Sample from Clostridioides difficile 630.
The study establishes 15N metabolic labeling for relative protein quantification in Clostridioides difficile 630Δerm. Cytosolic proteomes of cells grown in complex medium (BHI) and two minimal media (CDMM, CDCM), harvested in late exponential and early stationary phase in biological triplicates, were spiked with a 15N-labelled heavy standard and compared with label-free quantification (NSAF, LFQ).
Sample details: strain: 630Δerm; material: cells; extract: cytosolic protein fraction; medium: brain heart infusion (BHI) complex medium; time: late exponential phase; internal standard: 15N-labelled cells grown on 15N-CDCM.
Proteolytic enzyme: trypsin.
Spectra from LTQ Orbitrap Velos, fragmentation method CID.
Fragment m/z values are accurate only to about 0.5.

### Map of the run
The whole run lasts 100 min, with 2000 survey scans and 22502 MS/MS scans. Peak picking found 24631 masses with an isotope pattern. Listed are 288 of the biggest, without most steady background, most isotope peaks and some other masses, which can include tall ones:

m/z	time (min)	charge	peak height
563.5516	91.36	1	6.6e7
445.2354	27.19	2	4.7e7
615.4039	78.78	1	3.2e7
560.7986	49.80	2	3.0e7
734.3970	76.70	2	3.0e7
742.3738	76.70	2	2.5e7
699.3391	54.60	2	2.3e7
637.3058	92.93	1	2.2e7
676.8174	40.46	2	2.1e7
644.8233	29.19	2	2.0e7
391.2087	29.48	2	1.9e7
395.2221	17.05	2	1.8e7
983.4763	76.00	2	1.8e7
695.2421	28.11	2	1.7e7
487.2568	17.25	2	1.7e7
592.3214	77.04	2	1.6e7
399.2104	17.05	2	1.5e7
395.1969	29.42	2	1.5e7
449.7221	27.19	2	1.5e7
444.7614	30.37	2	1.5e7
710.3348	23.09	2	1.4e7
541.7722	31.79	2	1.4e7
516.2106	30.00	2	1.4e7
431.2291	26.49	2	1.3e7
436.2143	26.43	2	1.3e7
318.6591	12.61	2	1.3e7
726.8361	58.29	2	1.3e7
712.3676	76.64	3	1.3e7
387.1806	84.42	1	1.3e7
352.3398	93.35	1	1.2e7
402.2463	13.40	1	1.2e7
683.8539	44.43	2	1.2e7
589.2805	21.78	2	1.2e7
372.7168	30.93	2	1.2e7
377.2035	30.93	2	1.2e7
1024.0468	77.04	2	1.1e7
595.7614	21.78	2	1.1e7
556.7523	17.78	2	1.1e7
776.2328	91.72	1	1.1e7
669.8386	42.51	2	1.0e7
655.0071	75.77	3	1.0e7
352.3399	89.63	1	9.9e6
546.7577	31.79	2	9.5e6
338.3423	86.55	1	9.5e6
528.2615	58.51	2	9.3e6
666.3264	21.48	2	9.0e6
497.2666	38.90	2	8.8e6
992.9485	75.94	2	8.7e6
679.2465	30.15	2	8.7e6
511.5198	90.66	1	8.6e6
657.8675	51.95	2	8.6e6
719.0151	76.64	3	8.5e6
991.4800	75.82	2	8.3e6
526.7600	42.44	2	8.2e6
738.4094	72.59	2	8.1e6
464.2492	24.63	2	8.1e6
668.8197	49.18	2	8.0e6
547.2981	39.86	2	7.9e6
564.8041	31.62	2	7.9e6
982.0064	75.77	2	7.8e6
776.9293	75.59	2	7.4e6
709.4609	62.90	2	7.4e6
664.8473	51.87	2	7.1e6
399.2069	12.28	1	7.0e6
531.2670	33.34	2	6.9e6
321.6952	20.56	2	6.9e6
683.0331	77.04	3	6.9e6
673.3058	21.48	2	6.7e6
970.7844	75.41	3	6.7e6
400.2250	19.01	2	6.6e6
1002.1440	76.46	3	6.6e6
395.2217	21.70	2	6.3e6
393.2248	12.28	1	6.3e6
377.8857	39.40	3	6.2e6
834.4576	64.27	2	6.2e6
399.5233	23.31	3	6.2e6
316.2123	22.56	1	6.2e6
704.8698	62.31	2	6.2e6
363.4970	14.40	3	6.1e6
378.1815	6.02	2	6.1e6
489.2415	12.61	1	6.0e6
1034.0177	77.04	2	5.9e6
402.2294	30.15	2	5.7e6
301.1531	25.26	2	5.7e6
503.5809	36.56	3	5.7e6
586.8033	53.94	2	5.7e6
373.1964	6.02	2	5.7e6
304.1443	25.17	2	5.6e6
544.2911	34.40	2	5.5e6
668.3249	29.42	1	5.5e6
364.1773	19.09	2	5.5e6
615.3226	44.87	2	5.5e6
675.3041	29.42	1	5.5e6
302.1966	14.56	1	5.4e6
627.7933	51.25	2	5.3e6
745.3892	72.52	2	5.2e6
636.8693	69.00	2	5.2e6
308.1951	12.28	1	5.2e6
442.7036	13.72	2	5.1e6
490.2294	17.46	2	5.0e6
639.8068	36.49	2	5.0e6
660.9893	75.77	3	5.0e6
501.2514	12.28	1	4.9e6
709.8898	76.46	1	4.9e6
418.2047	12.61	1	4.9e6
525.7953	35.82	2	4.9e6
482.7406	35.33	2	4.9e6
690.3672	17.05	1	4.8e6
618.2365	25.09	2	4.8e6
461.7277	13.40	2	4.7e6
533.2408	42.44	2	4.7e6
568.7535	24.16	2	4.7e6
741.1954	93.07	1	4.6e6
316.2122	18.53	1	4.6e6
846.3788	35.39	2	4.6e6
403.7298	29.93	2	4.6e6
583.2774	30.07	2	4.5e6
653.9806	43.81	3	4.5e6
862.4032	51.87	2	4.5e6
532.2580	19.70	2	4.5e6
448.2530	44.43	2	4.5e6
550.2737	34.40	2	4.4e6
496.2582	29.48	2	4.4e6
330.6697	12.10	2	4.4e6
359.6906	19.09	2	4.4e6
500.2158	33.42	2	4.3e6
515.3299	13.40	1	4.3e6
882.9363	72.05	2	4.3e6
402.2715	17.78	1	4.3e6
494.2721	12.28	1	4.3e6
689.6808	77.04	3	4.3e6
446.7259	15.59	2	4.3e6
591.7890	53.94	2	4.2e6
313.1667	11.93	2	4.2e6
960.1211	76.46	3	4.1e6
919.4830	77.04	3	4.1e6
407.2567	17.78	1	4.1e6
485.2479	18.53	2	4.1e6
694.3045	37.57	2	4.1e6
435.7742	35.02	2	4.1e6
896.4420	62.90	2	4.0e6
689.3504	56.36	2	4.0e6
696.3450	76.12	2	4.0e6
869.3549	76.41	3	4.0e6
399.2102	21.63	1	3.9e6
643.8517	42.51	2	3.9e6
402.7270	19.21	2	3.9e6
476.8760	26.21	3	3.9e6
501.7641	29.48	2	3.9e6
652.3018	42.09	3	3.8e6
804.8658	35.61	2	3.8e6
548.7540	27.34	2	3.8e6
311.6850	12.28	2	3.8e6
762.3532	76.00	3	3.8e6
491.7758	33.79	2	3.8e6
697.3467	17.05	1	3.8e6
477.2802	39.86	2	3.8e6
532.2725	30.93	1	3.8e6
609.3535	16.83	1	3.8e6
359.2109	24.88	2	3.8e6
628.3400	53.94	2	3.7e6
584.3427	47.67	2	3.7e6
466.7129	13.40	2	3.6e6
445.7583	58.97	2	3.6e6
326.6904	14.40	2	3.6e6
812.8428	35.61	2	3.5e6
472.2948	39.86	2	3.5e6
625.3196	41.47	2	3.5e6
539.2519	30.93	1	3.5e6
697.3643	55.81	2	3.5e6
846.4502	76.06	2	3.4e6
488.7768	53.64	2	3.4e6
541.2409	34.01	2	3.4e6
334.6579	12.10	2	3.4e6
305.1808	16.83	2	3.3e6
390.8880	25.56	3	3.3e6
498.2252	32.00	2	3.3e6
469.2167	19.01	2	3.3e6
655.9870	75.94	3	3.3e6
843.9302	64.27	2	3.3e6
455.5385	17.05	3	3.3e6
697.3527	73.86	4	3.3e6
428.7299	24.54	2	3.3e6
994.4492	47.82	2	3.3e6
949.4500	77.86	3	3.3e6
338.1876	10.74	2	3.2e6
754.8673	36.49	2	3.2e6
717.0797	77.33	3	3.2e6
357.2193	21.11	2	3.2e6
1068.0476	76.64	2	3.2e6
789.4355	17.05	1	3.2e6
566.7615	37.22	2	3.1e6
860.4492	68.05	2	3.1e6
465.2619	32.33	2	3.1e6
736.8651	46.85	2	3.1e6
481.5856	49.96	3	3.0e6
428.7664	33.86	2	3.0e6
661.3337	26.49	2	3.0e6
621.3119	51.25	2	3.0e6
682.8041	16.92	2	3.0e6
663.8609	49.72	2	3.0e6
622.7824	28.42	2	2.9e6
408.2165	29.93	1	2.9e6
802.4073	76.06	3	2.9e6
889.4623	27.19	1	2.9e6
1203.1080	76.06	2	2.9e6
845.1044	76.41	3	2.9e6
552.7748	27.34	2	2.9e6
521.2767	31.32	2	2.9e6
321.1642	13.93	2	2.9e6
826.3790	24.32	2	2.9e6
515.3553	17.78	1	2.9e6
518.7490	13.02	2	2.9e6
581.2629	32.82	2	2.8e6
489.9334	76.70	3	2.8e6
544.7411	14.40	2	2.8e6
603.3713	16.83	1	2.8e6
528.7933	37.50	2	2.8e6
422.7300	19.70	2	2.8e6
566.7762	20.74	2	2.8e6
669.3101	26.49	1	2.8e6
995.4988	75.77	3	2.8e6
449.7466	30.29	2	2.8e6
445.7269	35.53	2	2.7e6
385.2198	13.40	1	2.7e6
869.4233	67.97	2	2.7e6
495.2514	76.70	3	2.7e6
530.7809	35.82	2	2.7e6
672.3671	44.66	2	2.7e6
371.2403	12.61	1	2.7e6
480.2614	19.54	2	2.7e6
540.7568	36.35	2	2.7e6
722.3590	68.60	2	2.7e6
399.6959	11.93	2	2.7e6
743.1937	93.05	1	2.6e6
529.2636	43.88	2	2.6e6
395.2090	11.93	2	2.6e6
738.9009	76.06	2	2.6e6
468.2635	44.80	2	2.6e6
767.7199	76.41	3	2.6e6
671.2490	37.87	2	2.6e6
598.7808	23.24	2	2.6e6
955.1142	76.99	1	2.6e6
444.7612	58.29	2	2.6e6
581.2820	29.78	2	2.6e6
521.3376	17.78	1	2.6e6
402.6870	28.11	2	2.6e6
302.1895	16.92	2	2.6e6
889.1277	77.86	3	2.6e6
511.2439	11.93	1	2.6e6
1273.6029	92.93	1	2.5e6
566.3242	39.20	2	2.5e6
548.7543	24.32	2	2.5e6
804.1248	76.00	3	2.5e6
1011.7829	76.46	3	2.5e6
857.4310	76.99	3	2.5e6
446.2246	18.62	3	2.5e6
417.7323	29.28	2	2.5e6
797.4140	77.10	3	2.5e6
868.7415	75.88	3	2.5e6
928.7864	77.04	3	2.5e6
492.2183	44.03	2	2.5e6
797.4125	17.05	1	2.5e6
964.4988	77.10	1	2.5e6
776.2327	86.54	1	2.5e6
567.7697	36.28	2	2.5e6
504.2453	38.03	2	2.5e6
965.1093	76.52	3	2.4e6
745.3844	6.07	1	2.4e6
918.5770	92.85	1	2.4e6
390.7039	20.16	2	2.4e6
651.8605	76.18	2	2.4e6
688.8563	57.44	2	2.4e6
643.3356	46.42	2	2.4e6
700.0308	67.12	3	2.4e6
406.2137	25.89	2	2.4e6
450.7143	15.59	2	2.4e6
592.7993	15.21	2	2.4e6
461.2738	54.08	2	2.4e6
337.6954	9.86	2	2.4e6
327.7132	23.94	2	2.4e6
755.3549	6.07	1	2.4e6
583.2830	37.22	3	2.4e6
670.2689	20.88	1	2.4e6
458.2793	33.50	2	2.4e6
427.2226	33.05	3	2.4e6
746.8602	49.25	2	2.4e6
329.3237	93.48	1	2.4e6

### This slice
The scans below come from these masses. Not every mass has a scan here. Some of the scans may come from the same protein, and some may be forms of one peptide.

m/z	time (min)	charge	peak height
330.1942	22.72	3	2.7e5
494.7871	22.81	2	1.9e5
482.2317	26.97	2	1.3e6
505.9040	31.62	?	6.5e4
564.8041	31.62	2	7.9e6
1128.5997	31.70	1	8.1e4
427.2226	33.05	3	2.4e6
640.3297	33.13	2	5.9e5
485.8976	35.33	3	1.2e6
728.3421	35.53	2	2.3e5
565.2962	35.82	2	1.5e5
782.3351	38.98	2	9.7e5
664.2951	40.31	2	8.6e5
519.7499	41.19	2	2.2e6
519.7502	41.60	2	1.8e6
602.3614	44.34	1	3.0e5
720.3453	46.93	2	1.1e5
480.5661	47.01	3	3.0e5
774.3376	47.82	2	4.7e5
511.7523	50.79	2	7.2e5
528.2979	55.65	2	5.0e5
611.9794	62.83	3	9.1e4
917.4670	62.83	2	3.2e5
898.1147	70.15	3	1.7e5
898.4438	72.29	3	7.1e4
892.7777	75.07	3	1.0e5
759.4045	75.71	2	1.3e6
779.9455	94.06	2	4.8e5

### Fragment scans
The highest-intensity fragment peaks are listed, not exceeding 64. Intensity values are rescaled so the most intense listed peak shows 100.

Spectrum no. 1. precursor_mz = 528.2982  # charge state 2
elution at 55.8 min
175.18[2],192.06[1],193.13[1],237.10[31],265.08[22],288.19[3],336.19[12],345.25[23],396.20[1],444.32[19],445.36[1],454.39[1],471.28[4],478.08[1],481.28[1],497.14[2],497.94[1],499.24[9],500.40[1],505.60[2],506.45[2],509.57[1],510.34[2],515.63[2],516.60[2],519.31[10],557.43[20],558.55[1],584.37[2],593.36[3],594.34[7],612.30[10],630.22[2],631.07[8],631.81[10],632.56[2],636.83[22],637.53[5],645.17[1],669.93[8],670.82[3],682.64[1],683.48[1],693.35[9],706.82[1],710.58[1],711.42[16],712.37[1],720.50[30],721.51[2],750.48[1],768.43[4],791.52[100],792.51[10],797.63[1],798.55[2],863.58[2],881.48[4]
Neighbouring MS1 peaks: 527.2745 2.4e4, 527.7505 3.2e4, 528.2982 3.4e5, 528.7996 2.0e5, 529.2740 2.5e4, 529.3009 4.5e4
Peptide: TYAYLVGLR
Reliability: 0.99
Source protein: GMP synthase [glutamine-hydrolyzing] (guaA, Q18CT8)
Marked peaks:
| m/z | ion |
|---|---|
| 237.10 | a2 |
| 265.08 | b2 |
| 288.19 | y2 |
| 336.19 | b3 |
| 345.25 | y3 |
| 444.32 | y4 |
| 445.36 | y4 M+1 |
| 471.28 | a4 |
| 499.24 | b4 |
| 500.40 | b4 M+1 |
| 519.31 | p-H2O^2 |
| 557.43 | y5 |
| 558.55 | y5 M+1 |
| 584.37 | a5 |
| 594.34 | b5-H2O |
| 612.30 | b5 |
| 693.35 | b6-H2O |
| 711.42 | b6 |
| 712.37 | b6 M+1 |
| 720.50 | y6 |
| 721.51 | y6 M+1 |
| 768.43 | b7 |
| 791.52 | y7 |
| 792.51 | y7 M+1 |
| 881.48 | b8 |

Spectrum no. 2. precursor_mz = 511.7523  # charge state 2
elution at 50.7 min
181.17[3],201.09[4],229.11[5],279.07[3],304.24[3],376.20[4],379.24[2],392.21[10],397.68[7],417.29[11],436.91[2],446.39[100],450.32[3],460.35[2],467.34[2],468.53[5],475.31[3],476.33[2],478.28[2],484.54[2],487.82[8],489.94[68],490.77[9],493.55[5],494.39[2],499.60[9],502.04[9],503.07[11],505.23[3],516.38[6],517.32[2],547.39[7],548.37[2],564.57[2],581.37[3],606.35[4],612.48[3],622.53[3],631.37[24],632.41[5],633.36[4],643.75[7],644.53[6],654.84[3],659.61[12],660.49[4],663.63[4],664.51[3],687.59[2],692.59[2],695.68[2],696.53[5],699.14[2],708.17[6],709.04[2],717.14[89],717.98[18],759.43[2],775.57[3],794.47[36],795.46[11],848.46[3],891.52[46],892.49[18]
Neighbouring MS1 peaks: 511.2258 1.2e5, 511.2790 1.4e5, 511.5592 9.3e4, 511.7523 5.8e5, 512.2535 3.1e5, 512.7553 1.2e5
Peptide: MPYDVLER
Reliability: 0.99
Source protein: GMP synthase [glutamine-hydrolyzing] (guaA, Q18CT8)
Marked peaks:
| m/z | ion |
|---|---|
| 201.09 | a2 |
| 229.11 | b2 |
| 304.24 | y2 |
| 392.21 | b3 |
| 417.29 | y3 |
| 446.39 | y7^2 |
| 503.07 | p-H2O^2 |
| 516.38 | y4 |
| 517.32 | y4 M+1 |
| 606.35 | b5 |
| 631.37 | y5 |
| 632.41 | y5 M+1 |
| 794.47 | y6 |
| 795.46 | y6 M+1 |
| 848.46 | b7 |
| 891.52 | y7 |
| 892.49 | y7 M+1 |

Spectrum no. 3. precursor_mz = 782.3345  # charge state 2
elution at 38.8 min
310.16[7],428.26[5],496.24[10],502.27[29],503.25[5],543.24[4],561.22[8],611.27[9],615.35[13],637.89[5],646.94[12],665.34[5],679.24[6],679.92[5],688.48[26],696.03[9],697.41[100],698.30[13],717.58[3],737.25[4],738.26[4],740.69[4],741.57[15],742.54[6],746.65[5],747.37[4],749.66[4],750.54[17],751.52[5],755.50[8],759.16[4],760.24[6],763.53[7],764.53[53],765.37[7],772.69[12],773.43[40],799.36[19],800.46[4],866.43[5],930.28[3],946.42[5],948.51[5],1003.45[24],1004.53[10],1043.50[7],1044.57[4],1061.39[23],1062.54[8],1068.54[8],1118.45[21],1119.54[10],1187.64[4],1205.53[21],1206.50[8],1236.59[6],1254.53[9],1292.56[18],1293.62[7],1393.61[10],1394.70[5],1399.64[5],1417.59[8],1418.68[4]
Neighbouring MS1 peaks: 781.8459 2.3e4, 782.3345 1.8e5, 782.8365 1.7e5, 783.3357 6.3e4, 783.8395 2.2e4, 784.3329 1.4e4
Peptide: AVTSSDGM(+15.99)TSDWYK
Reliability: 0.99
Source protein: GMP synthase [glutamine-hydrolyzing] (guaA, Q18CT8)
Marked peaks:
| m/z | ion |
|---|---|
| 310.16 | y2 |
| 428.26 | b5-H2O |
| 496.24 | y3 |
| 502.27 | y8^2 |
| 543.24 | b6-H2O |
| 561.22 | b6 |
| 611.27 | y4 |
| 646.94 | y11^2 |
| 688.48 | y12-H2O^2 |
| 697.41 | y12^2 |
| 698.30 | y5 |
| 747.37 | b8-H2O |
| 765.37 | b8 |
| 773.43 | p-H2O^2 |
| 799.36 | y6 |
| 800.46 | y6 M+1 |
| 866.43 | b9 |
| 946.42 | y7 |
| 1003.45 | y8 |
| 1004.53 | y8 M+1 |
| 1068.54 | b11 |
| 1118.45 | y9 |
| 1119.54 | y9 M+1 |
| 1187.64 | y10-H2O |
| 1205.53 | y10 |
| 1206.50 | y10 M+1 |
| 1236.59 | b12-H2O |
| 1254.53 | b12 |
| 1292.56 | y11 |
| 1293.62 | y11 M+1 |
| 1393.61 | y12 |
| 1394.70 | y12 M+1 |
| 1399.64 | b13-H2O |
| 1417.59 | b13 |
| 1418.68 | b13 M+1 |

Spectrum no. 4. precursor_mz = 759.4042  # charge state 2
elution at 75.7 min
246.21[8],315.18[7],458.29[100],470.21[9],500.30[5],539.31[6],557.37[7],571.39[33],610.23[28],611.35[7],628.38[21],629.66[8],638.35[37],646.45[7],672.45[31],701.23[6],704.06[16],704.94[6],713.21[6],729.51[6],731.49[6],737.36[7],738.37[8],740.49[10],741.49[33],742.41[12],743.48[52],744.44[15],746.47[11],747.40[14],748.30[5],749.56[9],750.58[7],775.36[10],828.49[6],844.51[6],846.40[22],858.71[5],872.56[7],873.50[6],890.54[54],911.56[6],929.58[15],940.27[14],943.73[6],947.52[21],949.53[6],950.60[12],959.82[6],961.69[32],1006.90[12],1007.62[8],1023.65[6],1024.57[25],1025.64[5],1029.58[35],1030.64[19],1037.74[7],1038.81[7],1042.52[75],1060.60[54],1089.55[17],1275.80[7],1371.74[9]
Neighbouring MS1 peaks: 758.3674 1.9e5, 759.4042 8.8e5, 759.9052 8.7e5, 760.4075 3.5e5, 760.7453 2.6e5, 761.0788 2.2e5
Peptide: EIWQAFATLPDVK
Reliability: 0.99
Source protein: GMP synthase [glutamine-hydrolyzing] (guaA, Q18CT8)
Marked peaks:
| m/z | ion |
|---|---|
| 246.21 | y2 |
| 458.29 | y4 |
| 539.31 | b4-H2O |
| 557.37 | b4 |
| 571.39 | y5 |
| 610.23 | b5-H2O |
| 628.38 | b5 |
| 638.35 | y11^2 |
| 672.45 | y6 |
| 743.48 | y7 |
| 744.44 | y7 M+1 |
| 747.40 | a6 |
| 775.36 | b6 |
| 828.49 | b7-H2O |
| 846.40 | b7 |
| 872.56 | y8-H2O |
| 890.54 | y8 |
| 929.58 | b8-H2O |
| 947.52 | b8 |
| 961.69 | y9 |
| 1042.52 | b9-H2O |
| 1060.60 | b9 |
| 1089.55 | y10 |
| 1275.80 | y11 |
| 1371.74 | b12 |

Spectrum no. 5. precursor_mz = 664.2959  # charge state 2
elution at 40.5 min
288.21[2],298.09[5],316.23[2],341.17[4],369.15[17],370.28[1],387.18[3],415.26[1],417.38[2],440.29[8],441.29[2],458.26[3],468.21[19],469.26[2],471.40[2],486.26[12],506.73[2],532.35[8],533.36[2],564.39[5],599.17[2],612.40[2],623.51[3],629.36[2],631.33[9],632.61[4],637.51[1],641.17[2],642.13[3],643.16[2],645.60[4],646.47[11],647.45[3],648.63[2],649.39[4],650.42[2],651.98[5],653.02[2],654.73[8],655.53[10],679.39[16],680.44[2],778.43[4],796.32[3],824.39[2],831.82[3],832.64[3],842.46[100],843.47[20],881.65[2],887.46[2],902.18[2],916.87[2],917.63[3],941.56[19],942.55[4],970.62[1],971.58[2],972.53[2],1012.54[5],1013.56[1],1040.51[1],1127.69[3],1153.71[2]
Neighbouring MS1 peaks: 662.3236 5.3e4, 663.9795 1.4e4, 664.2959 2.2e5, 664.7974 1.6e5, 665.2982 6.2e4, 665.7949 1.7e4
Peptide: EADAVYM(+15.99)DELR
Reliability: 0.99
Source protein: GMP synthase [glutamine-hydrolyzing] (guaA, Q18CT8)
Marked peaks:
| m/z | ion |
|---|---|
| 298.09 | b3-H2O |
| 369.15 | b4-H2O |
| 370.28 | b4-H2O M+1 |
| 387.18 | b4 |
| 458.26 | a5 |
| 468.21 | b5-H2O |
| 469.26 | b5-H2O M+1 |
| 471.40 | y7^2 |
| 486.26 | b5 |
| 532.35 | y4 |
| 533.36 | y4 M+1 |
| 564.39 | y9^2 |
| 631.33 | b6-H2O |
| 649.39 | b6 |
| 650.42 | b6 M+1 |
| 655.53 | p-H2O^2 |
| 679.39 | y5 |
| 680.44 | y5 M+1 |
| 778.43 | b7-H2O |
| 796.32 | b7 |
| 824.39 | y6-H2O |
| 842.46 | y6 |
| 843.47 | y6 M+1 |
| 941.56 | y7 |
| 942.55 | y7 M+1 |
| 1012.54 | y8 |
| 1013.56 | y8 M+1 |
| 1127.69 | y9 |

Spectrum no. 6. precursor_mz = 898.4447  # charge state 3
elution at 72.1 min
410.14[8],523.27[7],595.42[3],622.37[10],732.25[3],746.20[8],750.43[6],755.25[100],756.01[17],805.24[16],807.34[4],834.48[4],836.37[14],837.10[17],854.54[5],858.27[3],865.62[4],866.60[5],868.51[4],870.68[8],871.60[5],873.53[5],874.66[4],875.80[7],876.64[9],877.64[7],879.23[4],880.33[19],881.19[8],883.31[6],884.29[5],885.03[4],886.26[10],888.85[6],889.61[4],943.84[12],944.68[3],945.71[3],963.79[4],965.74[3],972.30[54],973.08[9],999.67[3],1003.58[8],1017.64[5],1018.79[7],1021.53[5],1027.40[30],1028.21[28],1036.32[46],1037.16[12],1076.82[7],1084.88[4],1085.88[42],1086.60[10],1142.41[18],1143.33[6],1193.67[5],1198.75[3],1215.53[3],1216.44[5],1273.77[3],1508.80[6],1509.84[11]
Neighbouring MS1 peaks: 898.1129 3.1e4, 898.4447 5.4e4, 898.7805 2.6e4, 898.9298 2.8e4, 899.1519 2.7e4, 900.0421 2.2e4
Peptide: M(+15.99)DFLVQGTIYPDVIESGHGNAATIK isolated at M+1
Reliability: 0.30
Could also be: M(+15.99)DFLVQGTIYPDVIESGHGN(+0.98)AATIK (0.15)
Either deamidation, or the instrument picked a heavier isotope.
Source protein: GMP synthase [glutamine-hydrolyzing] (guaA, Q18CT8), if the peptide is right
Marked peaks (top candidate):
| m/z | ion |
|---|---|
| 410.14 | b3 |
| 523.27 | b4 |
| 622.37 | b5 |
| 732.25 | b6-H2O |
| 750.43 | b6 |
| 755.25 | y15^2 |
| 805.24 | b14^2 |
| 807.34 | b7 |
| 836.37 | y16^2 |
| 868.51 | y9 |
| 880.33 | a8 |
| 943.84 | y18^2 |
| 972.30 | y19^2 |
| 1003.58 | b9-H2O |
| 1021.53 | b9 |
| 1027.40 | y20-H2O^2 or y20-NH3^2 |
| 1036.32 | y20^2 |
| 1085.88 | y21^2 |
| 1086.60 | b20-H2O^2 |
| 1142.41 | y22^2 |
| 1508.80 | y15 |

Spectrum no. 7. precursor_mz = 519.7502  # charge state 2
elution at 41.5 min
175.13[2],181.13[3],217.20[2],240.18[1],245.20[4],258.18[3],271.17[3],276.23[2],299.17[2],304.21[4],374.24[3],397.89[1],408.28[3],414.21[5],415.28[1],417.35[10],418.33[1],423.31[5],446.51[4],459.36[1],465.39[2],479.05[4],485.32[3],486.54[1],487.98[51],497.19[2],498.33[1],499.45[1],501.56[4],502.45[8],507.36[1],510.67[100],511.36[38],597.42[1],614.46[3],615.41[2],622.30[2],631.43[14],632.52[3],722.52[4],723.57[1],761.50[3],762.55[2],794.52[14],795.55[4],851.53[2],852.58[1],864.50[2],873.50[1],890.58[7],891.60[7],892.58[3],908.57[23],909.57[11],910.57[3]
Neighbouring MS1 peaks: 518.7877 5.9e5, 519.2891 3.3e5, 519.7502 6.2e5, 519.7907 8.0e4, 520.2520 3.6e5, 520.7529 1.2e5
Compared with scan 2, the neutral mass is about 16.00 Da heavier. Shared peaks include that scan's y2, y3, y5, y6, y7 and y7^2. Shifted by that mass: scan 2's b2 to 245.20, b3 to 408.28, b5 to 622.30, b7 to 864.50.
Peptide: M(+15.99)PYDVLER
Reliability: 0.99
Source protein: GMP synthase [glutamine-hydrolyzing] (guaA, Q18CT8)
Marked peaks:
| m/z | ion |
|---|---|
| 245.20 | b2 |
| 304.21 | y2 |
| 408.28 | b3 |
| 417.35 | y3 |
| 418.33 | y3 M+1 |
| 446.51 | y7^2 |
| 510.67 | p-H2O^2 |
| 614.46 | y5-NH3 |
| 615.41 | y5-NH3 M+1 |
| 622.30 | b5 |
| 631.43 | y5 |
| 632.52 | y5 M+1 |
| 794.52 | y6 |
| 795.55 | y6 M+1 |
| 864.50 | b7 |
| 891.60 | y7 |
| 892.58 | y7 M+1 |

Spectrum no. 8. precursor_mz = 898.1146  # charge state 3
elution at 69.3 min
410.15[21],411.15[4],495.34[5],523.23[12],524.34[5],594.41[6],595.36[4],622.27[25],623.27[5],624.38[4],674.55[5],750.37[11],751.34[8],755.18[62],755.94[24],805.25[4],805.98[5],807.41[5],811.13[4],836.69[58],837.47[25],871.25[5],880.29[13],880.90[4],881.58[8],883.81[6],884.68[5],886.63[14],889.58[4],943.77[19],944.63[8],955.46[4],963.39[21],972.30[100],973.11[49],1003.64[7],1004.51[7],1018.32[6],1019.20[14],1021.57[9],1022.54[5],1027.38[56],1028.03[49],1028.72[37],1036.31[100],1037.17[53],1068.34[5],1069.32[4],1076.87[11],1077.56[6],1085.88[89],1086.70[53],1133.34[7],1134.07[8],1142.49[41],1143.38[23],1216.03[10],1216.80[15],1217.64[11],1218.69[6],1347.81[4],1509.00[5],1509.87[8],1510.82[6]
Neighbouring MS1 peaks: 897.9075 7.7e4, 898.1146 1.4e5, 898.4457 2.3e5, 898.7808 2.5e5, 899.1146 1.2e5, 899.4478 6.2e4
Peptide: M(+15.99)DFLVQGTIYPDVIESGHGNAATIK
Reliability: 0.99
Source protein: GMP synthase [glutamine-hydrolyzing] (guaA, Q18CT8)
Marked peaks:
| m/z | ion |
|---|---|
| 410.15 | b3 |
| 411.15 | b3 M+1 |
| 523.23 | b4 |
| 524.34 | b4 M+1 |
| 622.27 | b5 |
| 623.27 | b5 M+1 |
| 674.55 | y7 |
| 750.37 | b6 |
| 755.18 | y15^2 |
| 807.41 | b7 |
| 836.69 | y16^2 |
| 943.77 | y18^2 |
| 955.46 | y10 |
| 963.39 | y19-H2O^2 or y19-NH3^2 |
| 972.30 | y19^2 |
| 1003.64 | b9-H2O |
| 1021.57 | b9 |
| 1022.54 | b9 M+1 |
| 1036.31 | y20^2 |
| 1076.87 | y21-H2O^2 or y21-NH3^2 |
| 1085.88 | y21^2 |
| 1142.49 | y22^2 |
| 1216.03 | y23^2 |

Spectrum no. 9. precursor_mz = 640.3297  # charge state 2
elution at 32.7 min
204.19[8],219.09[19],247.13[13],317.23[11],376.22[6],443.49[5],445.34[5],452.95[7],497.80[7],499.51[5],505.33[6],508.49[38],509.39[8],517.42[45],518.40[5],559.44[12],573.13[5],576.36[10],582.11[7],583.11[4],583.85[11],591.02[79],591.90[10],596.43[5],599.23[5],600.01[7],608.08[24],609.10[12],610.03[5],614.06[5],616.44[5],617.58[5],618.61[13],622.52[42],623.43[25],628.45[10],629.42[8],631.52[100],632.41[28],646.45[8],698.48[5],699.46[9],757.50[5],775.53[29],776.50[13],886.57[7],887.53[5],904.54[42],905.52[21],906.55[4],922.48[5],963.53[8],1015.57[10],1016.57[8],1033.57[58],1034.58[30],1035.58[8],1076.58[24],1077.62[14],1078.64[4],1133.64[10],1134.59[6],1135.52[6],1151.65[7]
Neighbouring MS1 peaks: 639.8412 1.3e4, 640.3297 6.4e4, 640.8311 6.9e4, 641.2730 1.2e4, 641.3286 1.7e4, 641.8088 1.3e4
Peptide: VFEEESNKLGK
Reliability: 0.99
Source protein: GMP synthase [glutamine-hydrolyzing] (guaA, Q18CT8)
Marked peaks:
| m/z | ion |
|---|---|
| 204.19 | y2 |
| 219.09 | a2 |
| 247.13 | b2 |
| 317.23 | y3 |
| 376.22 | b3 |
| 445.34 | y4 |
| 452.95 | y8^2 |
| 505.33 | b4 |
| 508.49 | y9-H2O^2 |
| 517.42 | y9^2 |
| 559.44 | y5 |
| 591.02 | y10^2 |
| 616.44 | b5-H2O |
| 628.45 | y6-H2O |
| 631.52 | p-H2O^2 |
| 646.45 | y6 |
| 757.50 | y7-H2O |
| 775.53 | y7 |
| 776.50 | y7 M+1 |
| 886.57 | y8-H2O |
| 904.54 | y8 |
| 905.52 | y8 M+1 |
| 963.53 | b8 |
| 1015.57 | y9-H2O |
| 1033.57 | y9 |
| 1034.58 | y9 M+1 |
| 1076.58 | b9 |
| 1077.62 | b9 M+1 |
| 1133.64 | b10 |
| 1134.59 | b10 M+1 |

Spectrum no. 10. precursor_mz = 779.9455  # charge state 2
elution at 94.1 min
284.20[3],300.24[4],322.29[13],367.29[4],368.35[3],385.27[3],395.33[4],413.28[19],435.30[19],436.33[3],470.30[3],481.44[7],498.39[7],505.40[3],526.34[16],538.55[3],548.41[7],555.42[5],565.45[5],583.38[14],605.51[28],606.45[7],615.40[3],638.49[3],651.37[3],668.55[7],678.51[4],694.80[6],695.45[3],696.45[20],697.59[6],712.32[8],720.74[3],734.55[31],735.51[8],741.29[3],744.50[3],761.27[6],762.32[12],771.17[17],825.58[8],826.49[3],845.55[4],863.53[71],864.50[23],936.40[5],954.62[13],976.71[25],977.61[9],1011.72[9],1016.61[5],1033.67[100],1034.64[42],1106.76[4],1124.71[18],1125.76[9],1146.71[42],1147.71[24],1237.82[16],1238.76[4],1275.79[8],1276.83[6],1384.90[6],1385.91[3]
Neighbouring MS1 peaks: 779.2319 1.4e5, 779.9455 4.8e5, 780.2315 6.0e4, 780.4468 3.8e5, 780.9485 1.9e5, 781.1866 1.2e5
Peptide: IGLELGIEEGLIFR
Reliability: 0.99
Source protein: GMP synthase [glutamine-hydrolyzing] (guaA, Q18CT8)
Marked peaks:
| m/z | ion |
|---|---|
| 284.20 | b3 |
| 322.29 | y2 |
| 385.27 | a4 |
| 395.33 | b4-H2O |
| 413.28 | b4 |
| 435.30 | y3 |
| 436.33 | y3 M+1 |
| 498.39 | a5 |
| 526.34 | b5 |
| 548.41 | y4 |
| 555.42 | a6 |
| 565.45 | b6-H2O |
| 583.38 | b6 |
| 605.51 | y5 |
| 606.45 | y5 M+1 |
| 638.49 | y11^2 |
| 668.55 | a7 |
| 678.51 | b7-H2O |
| 696.45 | b7 |
| 697.59 | b7 M+1 |
| 734.55 | y6 |
| 735.51 | y6 M+1 |
| 771.17 | p-H2O^2 |
| 825.58 | b8 |
| 826.49 | b8 M+1 |
| 845.55 | y7-H2O |
| 863.53 | y7 |
| 864.50 | y7 M+1 |
| 954.62 | b9 |
| 976.71 | y8 |
| 977.61 | y8 M+1 |
| 1011.72 | b10 |
| 1016.61 | y9-NH3 |
| 1033.67 | y9 |
| 1034.64 | y9 M+1 |
| 1106.76 | b11-H2O |
| 1124.71 | b11 |
| 1125.76 | b11 M+1 |
| 1146.71 | y10 |
| 1147.71 | y10 M+1 |
| 1237.82 | b12 |
| 1238.76 | b12 M+1 |
| 1275.79 | y11 |
| 1276.83 | y11 M+1 |
| 1384.90 | b13 |
| 1385.91 | b13 M+1 |

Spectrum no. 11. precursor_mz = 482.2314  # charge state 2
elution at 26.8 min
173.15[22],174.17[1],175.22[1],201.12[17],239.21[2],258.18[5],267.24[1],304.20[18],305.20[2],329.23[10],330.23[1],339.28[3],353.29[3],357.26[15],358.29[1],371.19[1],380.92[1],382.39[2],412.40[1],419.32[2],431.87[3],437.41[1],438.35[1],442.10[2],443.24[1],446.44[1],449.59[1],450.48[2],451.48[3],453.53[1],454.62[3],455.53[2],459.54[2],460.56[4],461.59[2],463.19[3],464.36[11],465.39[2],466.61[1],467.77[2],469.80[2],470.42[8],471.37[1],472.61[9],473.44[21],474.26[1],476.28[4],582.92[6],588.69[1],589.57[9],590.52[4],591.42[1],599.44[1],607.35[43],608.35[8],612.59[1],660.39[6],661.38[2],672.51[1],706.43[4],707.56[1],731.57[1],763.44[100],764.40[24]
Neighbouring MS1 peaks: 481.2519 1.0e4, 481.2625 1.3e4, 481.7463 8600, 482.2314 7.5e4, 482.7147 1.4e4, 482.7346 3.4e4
Peptide: TVGVMGDER
Reliability: 0.99
Source protein: GMP synthase [glutamine-hydrolyzing] (guaA, Q18CT8)
Marked peaks:
| m/z | ion |
|---|---|
| 173.15 | a2 |
| 201.12 | b2 |
| 258.18 | b3 |
| 304.20 | y2 |
| 339.28 | b4-H2O |
| 357.26 | b4 |
| 358.29 | b4 M+1 |
| 431.87 | y8^2 |
| 470.42 | b5-H2O |
| 471.37 | b5-H2O M+1 |
| 473.44 | p-H2O^2 |
| 476.28 | y4 |
| 607.35 | y5 |
| 608.35 | y5 M+1 |
| 660.39 | b7 |
| 661.38 | b7 M+1 |
| 706.43 | y6 |
| 707.56 | y6 M+1 |
| 763.44 | y7 |
| 764.40 | y7 M+1 |

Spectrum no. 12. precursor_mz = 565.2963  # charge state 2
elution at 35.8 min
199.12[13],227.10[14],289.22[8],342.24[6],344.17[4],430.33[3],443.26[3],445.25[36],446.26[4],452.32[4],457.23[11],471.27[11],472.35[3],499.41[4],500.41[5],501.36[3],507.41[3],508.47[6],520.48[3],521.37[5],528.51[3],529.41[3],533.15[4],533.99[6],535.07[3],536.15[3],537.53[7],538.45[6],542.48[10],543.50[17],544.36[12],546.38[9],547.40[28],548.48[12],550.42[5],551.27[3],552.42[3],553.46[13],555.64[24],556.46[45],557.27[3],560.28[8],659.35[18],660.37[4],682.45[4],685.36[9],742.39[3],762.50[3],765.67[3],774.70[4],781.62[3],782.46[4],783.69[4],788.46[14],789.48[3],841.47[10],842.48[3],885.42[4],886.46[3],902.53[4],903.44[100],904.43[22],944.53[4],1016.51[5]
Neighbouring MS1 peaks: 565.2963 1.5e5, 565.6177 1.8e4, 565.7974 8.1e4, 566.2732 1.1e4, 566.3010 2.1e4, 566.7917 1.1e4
Peptide: IIN(+0.98)EVDGVNR
Reliability: 0.99
Source protein: GMP synthase [glutamine-hydrolyzing] (guaA, Q18CT8)
Marked peaks:
| m/z | ion |
|---|---|
| 199.12 | a2 |
| 227.10 | b2 |
| 289.22 | y2 |
| 342.24 | b3 |
| 445.25 | y4 |
| 446.26 | y4 M+1 |
| 452.32 | y8^2 |
| 471.27 | b4 |
| 472.35 | b4 M+1 |
| 552.42 | b5-H2O |
| 556.46 | p-H2O^2 |
| 560.28 | y5 |
| 659.35 | y6 |
| 660.37 | y6 M+1 |
| 685.36 | b6 |
| 742.39 | b7 |
| 788.46 | y7 |
| 789.48 | y7 M+1 |
| 841.47 | b8 |
| 842.48 | b8 M+1 |
| 885.42 | y8-H2O |
| 903.44 | y8 |
| 904.43 | y8 M+1 |
| 1016.51 | y9 |

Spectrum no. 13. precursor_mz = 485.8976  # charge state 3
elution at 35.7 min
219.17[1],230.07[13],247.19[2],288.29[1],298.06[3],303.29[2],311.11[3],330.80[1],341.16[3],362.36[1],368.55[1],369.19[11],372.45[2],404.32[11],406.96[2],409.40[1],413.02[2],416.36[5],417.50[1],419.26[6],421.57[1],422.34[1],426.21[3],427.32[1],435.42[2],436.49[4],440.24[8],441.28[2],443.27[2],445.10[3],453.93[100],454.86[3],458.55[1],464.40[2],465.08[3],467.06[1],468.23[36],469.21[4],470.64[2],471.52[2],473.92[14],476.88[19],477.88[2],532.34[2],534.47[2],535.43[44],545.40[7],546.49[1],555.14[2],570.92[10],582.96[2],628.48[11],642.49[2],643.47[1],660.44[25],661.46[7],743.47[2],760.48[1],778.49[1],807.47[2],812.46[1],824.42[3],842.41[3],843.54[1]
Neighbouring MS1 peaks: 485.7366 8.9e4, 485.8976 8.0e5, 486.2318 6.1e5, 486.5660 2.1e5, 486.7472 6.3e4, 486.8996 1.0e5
Against scan 5, the neutral mass is about 128.09 Da heavier. Shifted by that mass, divided by the ion's charge: that scan's y4 to 660.44 (y5 here), y7^2 to 535.43 (y8^2 here), y9^2 to 628.48 (y10^2 here).
Peptide: EADAVYM(+15.99)DELRK
Reliability: 0.99
Source protein: GMP synthase [glutamine-hydrolyzing] (guaA, Q18CT8)
Marked peaks:
| m/z | ion |
|---|---|
| 298.06 | b3-H2O |
| 369.19 | b4-H2O |
| 404.32 | y6^2 |
| 416.36 | y3 |
| 417.50 | y3 M+1 |
| 468.23 | b5-H2O |
| 469.21 | b5-H2O M+1 |
| 476.88 | y7-H2O^2 |
| 535.43 | y8^2 |
| 545.40 | y4 |
| 546.49 | y4 M+1 |
| 570.92 | y9^2 |
| 628.48 | y10^2 |
| 642.49 | y5-H2O |
| 643.47 | y5-H2O M+1 |
| 660.44 | y5 |
| 661.46 | y5 M+1 |

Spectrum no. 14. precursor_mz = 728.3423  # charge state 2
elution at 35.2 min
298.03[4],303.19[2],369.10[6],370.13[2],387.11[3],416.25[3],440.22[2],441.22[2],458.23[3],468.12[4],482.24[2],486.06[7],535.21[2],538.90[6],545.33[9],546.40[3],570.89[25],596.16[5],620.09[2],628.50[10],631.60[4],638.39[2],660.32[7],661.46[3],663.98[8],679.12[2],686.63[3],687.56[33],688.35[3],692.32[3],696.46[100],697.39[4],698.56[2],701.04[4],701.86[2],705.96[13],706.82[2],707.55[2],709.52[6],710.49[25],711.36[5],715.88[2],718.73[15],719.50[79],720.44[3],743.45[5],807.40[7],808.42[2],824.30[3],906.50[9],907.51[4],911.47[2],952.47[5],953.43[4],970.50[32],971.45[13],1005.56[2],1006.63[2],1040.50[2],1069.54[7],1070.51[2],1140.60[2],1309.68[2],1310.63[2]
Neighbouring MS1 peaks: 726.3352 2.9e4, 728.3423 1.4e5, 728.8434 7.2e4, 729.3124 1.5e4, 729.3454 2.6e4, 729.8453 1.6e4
Same neutral mass as scan 13, in a different charge state and at about the same time. The peaks in common include scan 13's y3, y4, y5, y9^2 and y10^2.
Peptide: EADAVYM(+15.99)DELRK
Reliability: 0.99
Source protein: GMP synthase [glutamine-hydrolyzing] (guaA, Q18CT8)
Marked peaks:
| m/z | ion |
|---|---|
| 298.03 | b3-H2O |
| 303.19 | y2 |
| 369.10 | b4-H2O |
| 387.11 | b4 |
| 416.25 | y3 |
| 458.23 | a5 |
| 468.12 | b5-H2O |
| 545.33 | y4 |
| 546.40 | y4 M+1 |
| 570.89 | y9^2 |
| 628.50 | y10^2 |
| 660.32 | y5 |
| 661.46 | y5 M+1 |
| 663.98 | y11^2 |
| 719.50 | p-H2O^2 |
| 807.40 | y6 |
| 808.42 | y6 M+1 |
| 911.47 | b8 |
| 952.47 | y7-H2O |
| 970.50 | y7 |
| 971.45 | y7 M+1 |
| 1069.54 | y8 |
| 1070.51 | y8 M+1 |
| 1140.60 | y9 |

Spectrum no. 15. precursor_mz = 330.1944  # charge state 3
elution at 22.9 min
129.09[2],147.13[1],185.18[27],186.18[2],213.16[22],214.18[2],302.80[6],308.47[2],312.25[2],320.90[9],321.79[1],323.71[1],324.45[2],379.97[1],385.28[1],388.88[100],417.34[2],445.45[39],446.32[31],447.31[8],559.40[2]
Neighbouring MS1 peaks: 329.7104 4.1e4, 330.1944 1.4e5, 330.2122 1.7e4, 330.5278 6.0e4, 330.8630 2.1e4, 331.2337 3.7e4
Peptide: VIGDVTKEK
Reliability: 0.99
Source protein: GMP synthase [glutamine-hydrolyzing] (guaA, Q18CT8)
Marked peaks:
| m/z | ion |
|---|---|
| 185.18 | a2 |
| 213.16 | b2 |
| 302.80 | y5^2 |
| 324.45 | p-H2O^3 |
| 385.28 | b4 |
| 388.88 | y7^2 |
| 445.45 | y8^2 |

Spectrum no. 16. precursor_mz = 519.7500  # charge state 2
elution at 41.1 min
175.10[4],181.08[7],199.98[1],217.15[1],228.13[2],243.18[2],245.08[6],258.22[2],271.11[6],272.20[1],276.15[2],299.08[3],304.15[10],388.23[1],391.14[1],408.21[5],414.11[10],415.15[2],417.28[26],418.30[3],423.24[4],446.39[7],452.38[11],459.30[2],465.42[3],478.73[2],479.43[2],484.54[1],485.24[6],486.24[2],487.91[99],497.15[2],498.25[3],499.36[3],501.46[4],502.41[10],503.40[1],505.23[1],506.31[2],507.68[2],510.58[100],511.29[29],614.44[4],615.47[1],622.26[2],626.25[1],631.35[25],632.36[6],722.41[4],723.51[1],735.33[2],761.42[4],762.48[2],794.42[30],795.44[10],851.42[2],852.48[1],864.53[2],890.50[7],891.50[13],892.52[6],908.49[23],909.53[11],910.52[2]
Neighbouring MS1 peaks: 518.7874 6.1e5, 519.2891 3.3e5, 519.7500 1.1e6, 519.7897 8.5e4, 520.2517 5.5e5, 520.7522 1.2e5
The same precursor as scan 7 and at about the same time. The peaks in common include scan 7's b5, b7, y2, y3, y5, y6, y7 and y7^2.
Peptide: M(+15.99)PYDVLER
Reliability: 0.99
Source protein: GMP synthase [glutamine-hydrolyzing] (guaA, Q18CT8)
Marked peaks:
| m/z | ion |
|---|---|
| 175.10 | y1 |
| 228.13 | b2-NH3 |
| 245.08 | b2 |
| 304.15 | y2 |
| 408.21 | b3 |
| 417.28 | y3 |
| 418.30 | y3 M+1 |
| 446.39 | y7^2 |
| 498.25 | y4-H2O |
| 510.58 | p-H2O^2 |
| 622.26 | b5 |
| 631.35 | y5 |
| 632.36 | y5 M+1 |
| 735.33 | b6 |
| 794.42 | y6 |
| 795.44 | y6 M+1 |
| 864.53 | b7 |
| 891.50 | y7 |
| 892.52 | y7 M+1 |

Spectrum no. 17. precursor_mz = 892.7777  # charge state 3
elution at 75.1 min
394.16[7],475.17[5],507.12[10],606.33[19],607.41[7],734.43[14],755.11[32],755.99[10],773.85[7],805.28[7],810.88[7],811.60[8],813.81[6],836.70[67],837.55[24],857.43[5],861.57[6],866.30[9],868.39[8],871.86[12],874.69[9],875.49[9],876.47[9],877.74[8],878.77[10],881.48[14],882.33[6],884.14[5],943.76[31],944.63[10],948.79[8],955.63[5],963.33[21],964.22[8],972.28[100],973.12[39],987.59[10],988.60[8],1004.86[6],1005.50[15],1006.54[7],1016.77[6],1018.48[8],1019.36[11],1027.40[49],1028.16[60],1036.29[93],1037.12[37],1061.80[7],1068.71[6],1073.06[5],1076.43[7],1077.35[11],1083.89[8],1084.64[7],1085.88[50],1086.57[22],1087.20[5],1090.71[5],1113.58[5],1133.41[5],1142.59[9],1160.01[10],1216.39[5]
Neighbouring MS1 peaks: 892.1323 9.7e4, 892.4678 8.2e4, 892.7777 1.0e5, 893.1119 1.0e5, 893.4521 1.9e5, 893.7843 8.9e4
Relative to scan 8, this peptide measures about 16.01 Da lighter. The peaks in common include that scan's y10, y15^2, y16^2, y18^2, y19^2, y20^2, y21^2 and y22^2. Shifted by that mass: that scan's b3 to 394.16, b4 to 507.12, b5 to 606.33, b6 to 734.43, b9 to 1005.50.
Peptide: MDFLVQGTIYPDVIESGHGNAATIK
Reliability: 0.90
Source protein: GMP synthase [glutamine-hydrolyzing] (guaA, Q18CT8)
Marked peaks:
| m/z | ion |
|---|---|
| 394.16 | b3 |
| 507.12 | b4 |
| 606.33 | b5 |
| 607.41 | b5 M+1 |
| 734.43 | b6 |
| 755.11 | y15^2 |
| 811.60 | y8 |
| 836.70 | y16^2 |
| 861.57 | b15^2 |
| 868.39 | y9 |
| 875.49 | b8-NH3 |
| 943.76 | y18^2 |
| 955.63 | y10 |
| 972.28 | y19^2 |
| 987.59 | b9-H2O |
| 988.60 | b9-H2O M+1 |
| 1005.50 | b9 |
| 1006.54 | b9 M+1 |
| 1036.29 | y20^2 |
| 1085.88 | y21^2 |
| 1142.59 | y22^2 |

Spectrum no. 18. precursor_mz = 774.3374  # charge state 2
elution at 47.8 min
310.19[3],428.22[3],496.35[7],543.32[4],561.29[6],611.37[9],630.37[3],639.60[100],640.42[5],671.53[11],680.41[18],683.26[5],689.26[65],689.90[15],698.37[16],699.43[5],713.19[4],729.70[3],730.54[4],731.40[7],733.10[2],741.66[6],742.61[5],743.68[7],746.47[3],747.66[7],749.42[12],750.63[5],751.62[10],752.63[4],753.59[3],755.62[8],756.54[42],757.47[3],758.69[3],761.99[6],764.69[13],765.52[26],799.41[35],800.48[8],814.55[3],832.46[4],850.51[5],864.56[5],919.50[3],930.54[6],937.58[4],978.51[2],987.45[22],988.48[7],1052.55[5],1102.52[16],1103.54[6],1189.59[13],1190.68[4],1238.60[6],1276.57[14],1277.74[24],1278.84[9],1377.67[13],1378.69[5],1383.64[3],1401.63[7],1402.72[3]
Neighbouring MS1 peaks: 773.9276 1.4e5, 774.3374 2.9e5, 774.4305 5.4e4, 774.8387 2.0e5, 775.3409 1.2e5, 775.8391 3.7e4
Relative to scan 3, this peptide measures about 15.99 Da lighter. The peaks in common include that scan's b6, y2, y3, y4, y5 and y6. Moved by the same mass: that scan's b8 to 749.42, b9 to 850.51, b11 to 1052.55, b12 to 1238.60, b13 to 1401.63.
Peptide: AVTSSDGMTSDWYK
Reliability: 0.99
Source protein: GMP synthase [glutamine-hydrolyzing] (guaA, Q18CT8)
Marked peaks:
| m/z | ion |
|---|---|
| 310.19 | y2 |
| 428.22 | b5-H2O |
| 496.35 | y3 |
| 543.32 | b6-H2O |
| 561.29 | b6 |
| 611.37 | y4 |
| 680.41 | y5-H2O |
| 689.26 | y12^2 |
| 698.37 | y5 |
| 699.43 | y5 M+1 |
| 731.40 | b8-H2O |
| 749.42 | b8 |
| 765.52 | p-H2O^2 |
| 799.41 | y6 |
| 800.48 | y6 M+1 |
| 832.46 | b9-H2O |
| 850.51 | b9 |
| 919.50 | b10-H2O |
| 930.54 | y7 |
| 937.58 | b10 |
| 987.45 | y8 |
| 988.48 | y8 M+1 |
| 1052.55 | b11 |
| 1102.52 | y9 |
| 1103.54 | y9 M+1 |
| 1189.59 | y10 |
| 1190.68 | y10 M+1 |
| 1238.60 | b12 |
| 1276.57 | y11 |
| 1377.67 | y12 |
| 1378.69 | y12 M+1 |
| 1383.64 | b13-H2O |
| 1401.63 | b13 |
| 1402.72 | b13 M+1 |

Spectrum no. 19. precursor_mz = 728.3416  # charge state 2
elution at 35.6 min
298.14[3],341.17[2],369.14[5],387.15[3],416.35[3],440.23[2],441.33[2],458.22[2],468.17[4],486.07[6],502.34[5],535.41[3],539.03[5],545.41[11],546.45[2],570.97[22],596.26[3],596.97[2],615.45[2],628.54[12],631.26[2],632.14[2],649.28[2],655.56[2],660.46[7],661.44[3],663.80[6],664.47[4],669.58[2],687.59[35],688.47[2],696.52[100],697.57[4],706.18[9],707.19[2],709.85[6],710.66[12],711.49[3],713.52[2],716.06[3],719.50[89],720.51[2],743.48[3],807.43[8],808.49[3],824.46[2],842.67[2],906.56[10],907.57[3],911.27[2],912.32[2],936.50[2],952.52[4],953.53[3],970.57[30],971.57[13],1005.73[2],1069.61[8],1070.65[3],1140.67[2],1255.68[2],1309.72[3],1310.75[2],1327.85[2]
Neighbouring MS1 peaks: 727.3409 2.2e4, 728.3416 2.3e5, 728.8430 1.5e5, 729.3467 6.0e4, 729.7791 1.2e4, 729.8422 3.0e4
Same precursor as scan 14 and at about the same time. The peaks in common include that scan's y3, y4, y5, y6, y7, y8, y9^2 and y10^2.
Peptide: EADAVYM(+15.99)DELRK
Reliability: 0.99
Source protein: GMP synthase [glutamine-hydrolyzing] (guaA, Q18CT8)
Marked peaks:
| m/z | ion |
|---|---|
| 298.14 | b3-H2O |
| 369.14 | b4-H2O |
| 387.15 | b4 |
| 416.35 | y3 |
| 535.41 | y8^2 |
| 545.41 | y4 |
| 546.45 | y4 M+1 |
| 570.97 | y9^2 |
| 628.54 | y10^2 |
| 631.26 | b6-H2O |
| 649.28 | b6 |
| 660.46 | y5 |
| 661.44 | y5 M+1 |
| 719.50 | p-H2O^2 |
| 807.43 | y6 |
| 808.49 | y6 M+1 |
| 911.27 | b8 |
| 912.32 | b8 M+1 |
| 952.52 | y7-H2O |
| 970.57 | y7 |
| 971.57 | y7 M+1 |
| 1069.61 | y8 |
| 1070.65 | y8 M+1 |
| 1255.68 | y10 |

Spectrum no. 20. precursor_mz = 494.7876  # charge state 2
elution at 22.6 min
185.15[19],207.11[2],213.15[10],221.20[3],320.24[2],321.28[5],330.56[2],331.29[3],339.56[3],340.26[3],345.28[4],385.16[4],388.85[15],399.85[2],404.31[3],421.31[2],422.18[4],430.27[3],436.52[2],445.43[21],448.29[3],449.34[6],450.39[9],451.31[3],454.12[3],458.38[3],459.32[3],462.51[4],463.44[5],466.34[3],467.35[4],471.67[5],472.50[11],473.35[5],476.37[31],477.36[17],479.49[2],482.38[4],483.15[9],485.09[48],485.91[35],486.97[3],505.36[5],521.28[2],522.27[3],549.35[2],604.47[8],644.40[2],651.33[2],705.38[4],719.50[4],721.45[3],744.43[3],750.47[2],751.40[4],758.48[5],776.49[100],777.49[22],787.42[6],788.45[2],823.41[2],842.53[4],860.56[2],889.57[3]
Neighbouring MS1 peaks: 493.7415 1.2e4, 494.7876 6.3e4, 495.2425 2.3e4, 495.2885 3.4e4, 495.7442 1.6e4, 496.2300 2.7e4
Same neutral mass as scan 15, at another charge and at about the same time. Recurring here: that scan's b2, b4, y7^2 and y8^2.
Peptide: VIGDVTKEK
Reliability: 0.99
Source protein: GMP synthase [glutamine-hydrolyzing] (guaA, Q18CT8)
Marked peaks:
| m/z | ion |
|---|---|
| 185.15 | a2 |
| 213.15 | b2 |
| 385.16 | b4 |
| 388.85 | y7^2 |
| 404.31 | y3 |
| 445.43 | y8^2 |
| 466.34 | b5-H2O |
| 505.36 | y4 |
| 604.47 | y5 |
| 719.50 | y6 |
| 758.48 | y7-H2O |
| 776.49 | y7 |
| 777.49 | y7 M+1 |
| 842.53 | b8 |
| 889.57 | y8 |

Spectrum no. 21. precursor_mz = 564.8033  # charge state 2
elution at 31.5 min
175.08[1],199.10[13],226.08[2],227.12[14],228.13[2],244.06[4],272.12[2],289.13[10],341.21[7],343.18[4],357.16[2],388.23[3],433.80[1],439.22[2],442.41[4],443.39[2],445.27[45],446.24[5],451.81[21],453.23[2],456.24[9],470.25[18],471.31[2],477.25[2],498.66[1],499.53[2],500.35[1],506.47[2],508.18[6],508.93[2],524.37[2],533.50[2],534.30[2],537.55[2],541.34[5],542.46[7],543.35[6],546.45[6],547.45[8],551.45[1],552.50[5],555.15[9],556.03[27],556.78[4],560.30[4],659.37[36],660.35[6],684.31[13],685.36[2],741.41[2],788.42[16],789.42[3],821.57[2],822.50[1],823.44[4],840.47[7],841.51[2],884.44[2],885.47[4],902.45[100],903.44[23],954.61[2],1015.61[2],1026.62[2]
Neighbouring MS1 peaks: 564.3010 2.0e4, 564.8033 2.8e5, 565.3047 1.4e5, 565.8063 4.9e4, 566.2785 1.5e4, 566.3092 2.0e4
Relative to scan 12, the neutral mass is about 0.99 Da lighter. Recurring here: that scan's b2, y2, y4, y5, y6 and y7.
Peptide: IINEVDGVNR
Reliability: 0.99
Source protein: GMP synthase [glutamine-hydrolyzing] (guaA, Q18CT8)
Marked peaks:
| m/z | ion |
|---|---|
| 175.08 | y1 |
| 199.10 | a2 |
| 227.12 | b2 |
| 289.13 | y2 |
| 341.21 | b3 |
| 388.23 | y3 |
| 445.27 | y4 |
| 446.24 | y4 M+1 |
| 451.81 | y8^2 |
| 453.23 | b4-NH3 |
| 470.25 | b4 |
| 471.31 | b4 M+1 |
| 541.34 | a5 |
| 556.03 | p-H2O^2 |
| 560.30 | y5 |
| 659.37 | y6 |
| 660.35 | y6 M+1 |
| 684.31 | b6 |
| 685.36 | b6 M+1 |
| 741.41 | b7 |
| 788.42 | y7 |
| 789.42 | y7 M+1 |
| 823.44 | b8-NH3 |
| 840.47 | b8 |
| 841.51 | b8 M+1 |
| 884.44 | y8-H2O |
| 885.47 | y8-NH3 |
| 902.45 | y8 |
| 903.44 | y8 M+1 |
| 954.61 | b9 |
| 1015.61 | y9 |

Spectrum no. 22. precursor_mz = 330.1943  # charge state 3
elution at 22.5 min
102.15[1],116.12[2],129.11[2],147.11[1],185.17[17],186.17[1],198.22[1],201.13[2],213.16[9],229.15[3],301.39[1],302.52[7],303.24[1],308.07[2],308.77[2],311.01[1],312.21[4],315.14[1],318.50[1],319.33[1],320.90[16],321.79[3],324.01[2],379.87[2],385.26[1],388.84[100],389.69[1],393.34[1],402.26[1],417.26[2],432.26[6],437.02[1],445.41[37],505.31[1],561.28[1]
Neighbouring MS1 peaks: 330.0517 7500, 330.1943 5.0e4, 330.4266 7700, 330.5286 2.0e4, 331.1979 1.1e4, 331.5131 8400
Same precursor as scan 15 and at about the same time. Recurring here: that scan's b2, y5^2, y7^2 and y8^2.
Peptide: VIGDVTKEK
Reliability: 0.98
Source protein: GMP synthase [glutamine-hydrolyzing] (guaA, Q18CT8)
Marked peaks:
| m/z | ion |
|---|---|
| 129.11 | y1-H2O |
| 185.17 | a2 |
| 213.16 | b2 |
| 302.52 | y5^2 |
| 388.84 | y7^2 |
| 445.41 | y8^2 |

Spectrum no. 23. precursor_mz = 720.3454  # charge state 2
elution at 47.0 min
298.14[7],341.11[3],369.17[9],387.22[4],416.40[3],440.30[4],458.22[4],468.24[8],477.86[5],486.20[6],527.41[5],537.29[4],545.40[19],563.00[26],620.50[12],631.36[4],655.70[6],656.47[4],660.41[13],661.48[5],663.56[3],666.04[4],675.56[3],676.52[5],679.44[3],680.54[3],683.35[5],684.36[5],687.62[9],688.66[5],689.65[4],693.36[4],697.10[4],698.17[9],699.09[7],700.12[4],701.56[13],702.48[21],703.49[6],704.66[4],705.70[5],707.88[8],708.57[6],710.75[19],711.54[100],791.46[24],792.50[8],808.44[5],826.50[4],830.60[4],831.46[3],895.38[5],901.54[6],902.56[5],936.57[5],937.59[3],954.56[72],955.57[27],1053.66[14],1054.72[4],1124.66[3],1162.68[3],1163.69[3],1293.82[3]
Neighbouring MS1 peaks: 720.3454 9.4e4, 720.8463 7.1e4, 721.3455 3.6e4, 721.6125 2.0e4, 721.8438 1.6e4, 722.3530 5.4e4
Relative to scan 19, the neutral mass is about 15.99 Da lighter. Shared peaks include that scan's b4, y3, y4 and y5. Shifted by that mass, divided by the ion's charge: that scan's b8 to 895.38, y6 to 791.46, y7 to 954.56, y8 to 1053.66, y9^2 to 563.00.
Peptide: EADAVYMDELRK
Reliability: 0.99
Source protein: GMP synthase [glutamine-hydrolyzing] (guaA, Q18CT8)
Marked peaks:
| m/z | ion |
|---|---|
| 298.14 | b3-H2O |
| 369.17 | b4-H2O |
| 387.22 | b4 |
| 416.40 | y3 |
| 458.22 | a5 |
| 468.24 | b5-H2O |
| 477.86 | y7^2 |
| 486.20 | b5 |
| 545.40 | y4 |
| 563.00 | y9^2 |
| 620.50 | y10^2 |
| 631.36 | b6-H2O |
| 660.41 | y5 |
| 661.48 | y5 M+1 |
| 711.54 | p-H2O^2 |
| 791.46 | y6 |
| 792.50 | y6 M+1 |
| 895.38 | b8 |
| 936.57 | y7-H2O |
| 954.56 | y7 |
| 955.57 | y7 M+1 |
| 1053.66 | y8 |
| 1054.72 | y8 M+1 |
| 1124.66 | y9 |

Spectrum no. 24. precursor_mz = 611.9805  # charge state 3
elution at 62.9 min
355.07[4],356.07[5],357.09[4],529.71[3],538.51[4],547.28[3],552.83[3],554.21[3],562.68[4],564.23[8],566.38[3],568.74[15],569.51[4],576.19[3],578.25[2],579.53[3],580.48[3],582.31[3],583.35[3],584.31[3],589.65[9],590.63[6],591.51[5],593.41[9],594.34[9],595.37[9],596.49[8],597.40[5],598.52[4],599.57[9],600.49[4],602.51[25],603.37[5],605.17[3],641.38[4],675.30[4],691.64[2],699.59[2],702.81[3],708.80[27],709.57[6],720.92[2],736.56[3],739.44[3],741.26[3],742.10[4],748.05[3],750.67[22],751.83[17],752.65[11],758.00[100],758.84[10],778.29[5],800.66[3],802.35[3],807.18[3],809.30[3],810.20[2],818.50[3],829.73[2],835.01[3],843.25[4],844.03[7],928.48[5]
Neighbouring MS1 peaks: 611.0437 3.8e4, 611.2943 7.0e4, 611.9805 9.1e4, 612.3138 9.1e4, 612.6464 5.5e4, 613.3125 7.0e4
Peptide: VVYDITSKPPGTIEWE
Reliability: 0.90
Source protein: GMP synthase [glutamine-hydrolyzing] (guaA, Q18CT8)
Marked peaks:
| m/z | ion |
|---|---|
| 928.48 | y8 |

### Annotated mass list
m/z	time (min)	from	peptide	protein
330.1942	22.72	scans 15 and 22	VIGDVTKEK	guaA
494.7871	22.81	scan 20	VIGDVTKEK	guaA
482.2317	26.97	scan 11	TVGVMGDER	guaA
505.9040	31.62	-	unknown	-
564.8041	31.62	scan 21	IINEVDGVNR	guaA
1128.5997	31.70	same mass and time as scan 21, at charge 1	IINEVDGVNR	guaA
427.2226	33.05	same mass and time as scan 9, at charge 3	VFEEESNKLGK	guaA
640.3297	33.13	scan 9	VFEEESNKLGK	guaA
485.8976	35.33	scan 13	EADAVYM(+15.99)DELRK	guaA
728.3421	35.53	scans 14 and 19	EADAVYM(+15.99)DELRK	guaA
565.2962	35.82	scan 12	IIN(+0.98)EVDGVNR	guaA
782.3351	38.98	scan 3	AVTSSDGM(+15.99)TSDWYK	guaA
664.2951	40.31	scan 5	EADAVYM(+15.99)DELR	guaA
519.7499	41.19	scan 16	M(+15.99)PYDVLER	guaA
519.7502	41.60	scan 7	M(+15.99)PYDVLER	guaA
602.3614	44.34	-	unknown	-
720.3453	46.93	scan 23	EADAVYMDELRK	guaA
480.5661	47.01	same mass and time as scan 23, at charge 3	EADAVYMDELRK	guaA
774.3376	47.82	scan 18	AVTSSDGMTSDWYK	guaA
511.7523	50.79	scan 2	MPYDVLER	guaA
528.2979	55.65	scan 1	TYAYLVGLR	guaA
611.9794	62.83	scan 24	VVYDITSKPPGTIEWE	guaA
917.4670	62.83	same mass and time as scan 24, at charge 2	VVYDITSKPPGTIEWE	guaA
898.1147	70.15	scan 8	M(+15.99)DFLVQGTIYPDVIESGHGNAATIK	guaA
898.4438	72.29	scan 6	M(+15.99)DFLVQGTIYPDVIESGHGNAATIK isolated at M+1 (only a guess)	guaA, if the peptide is right
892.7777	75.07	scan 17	MDFLVQGTIYPDVIESGHGNAATIK	guaA
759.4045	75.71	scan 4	EIWQAFATLPDVK	guaA
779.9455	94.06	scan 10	IGLELGIEEGLIFR	guaA

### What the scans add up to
- Scans 1, 2, 3, 4, 5, 7, 8, 9, 10, 11, 12, 13, 14, 15, 16, 17, 18, 19, 20, 21, 22, 23 and 24: 13 peptides of GMP synthase [glutamine-hydrolyzing] (guaA, Q18CT8). These scans cover residues 306-341, 373-386, 398-406, 412-423, 429-481 and 486-511 of its 511 residues. Scan 6 may belong here too.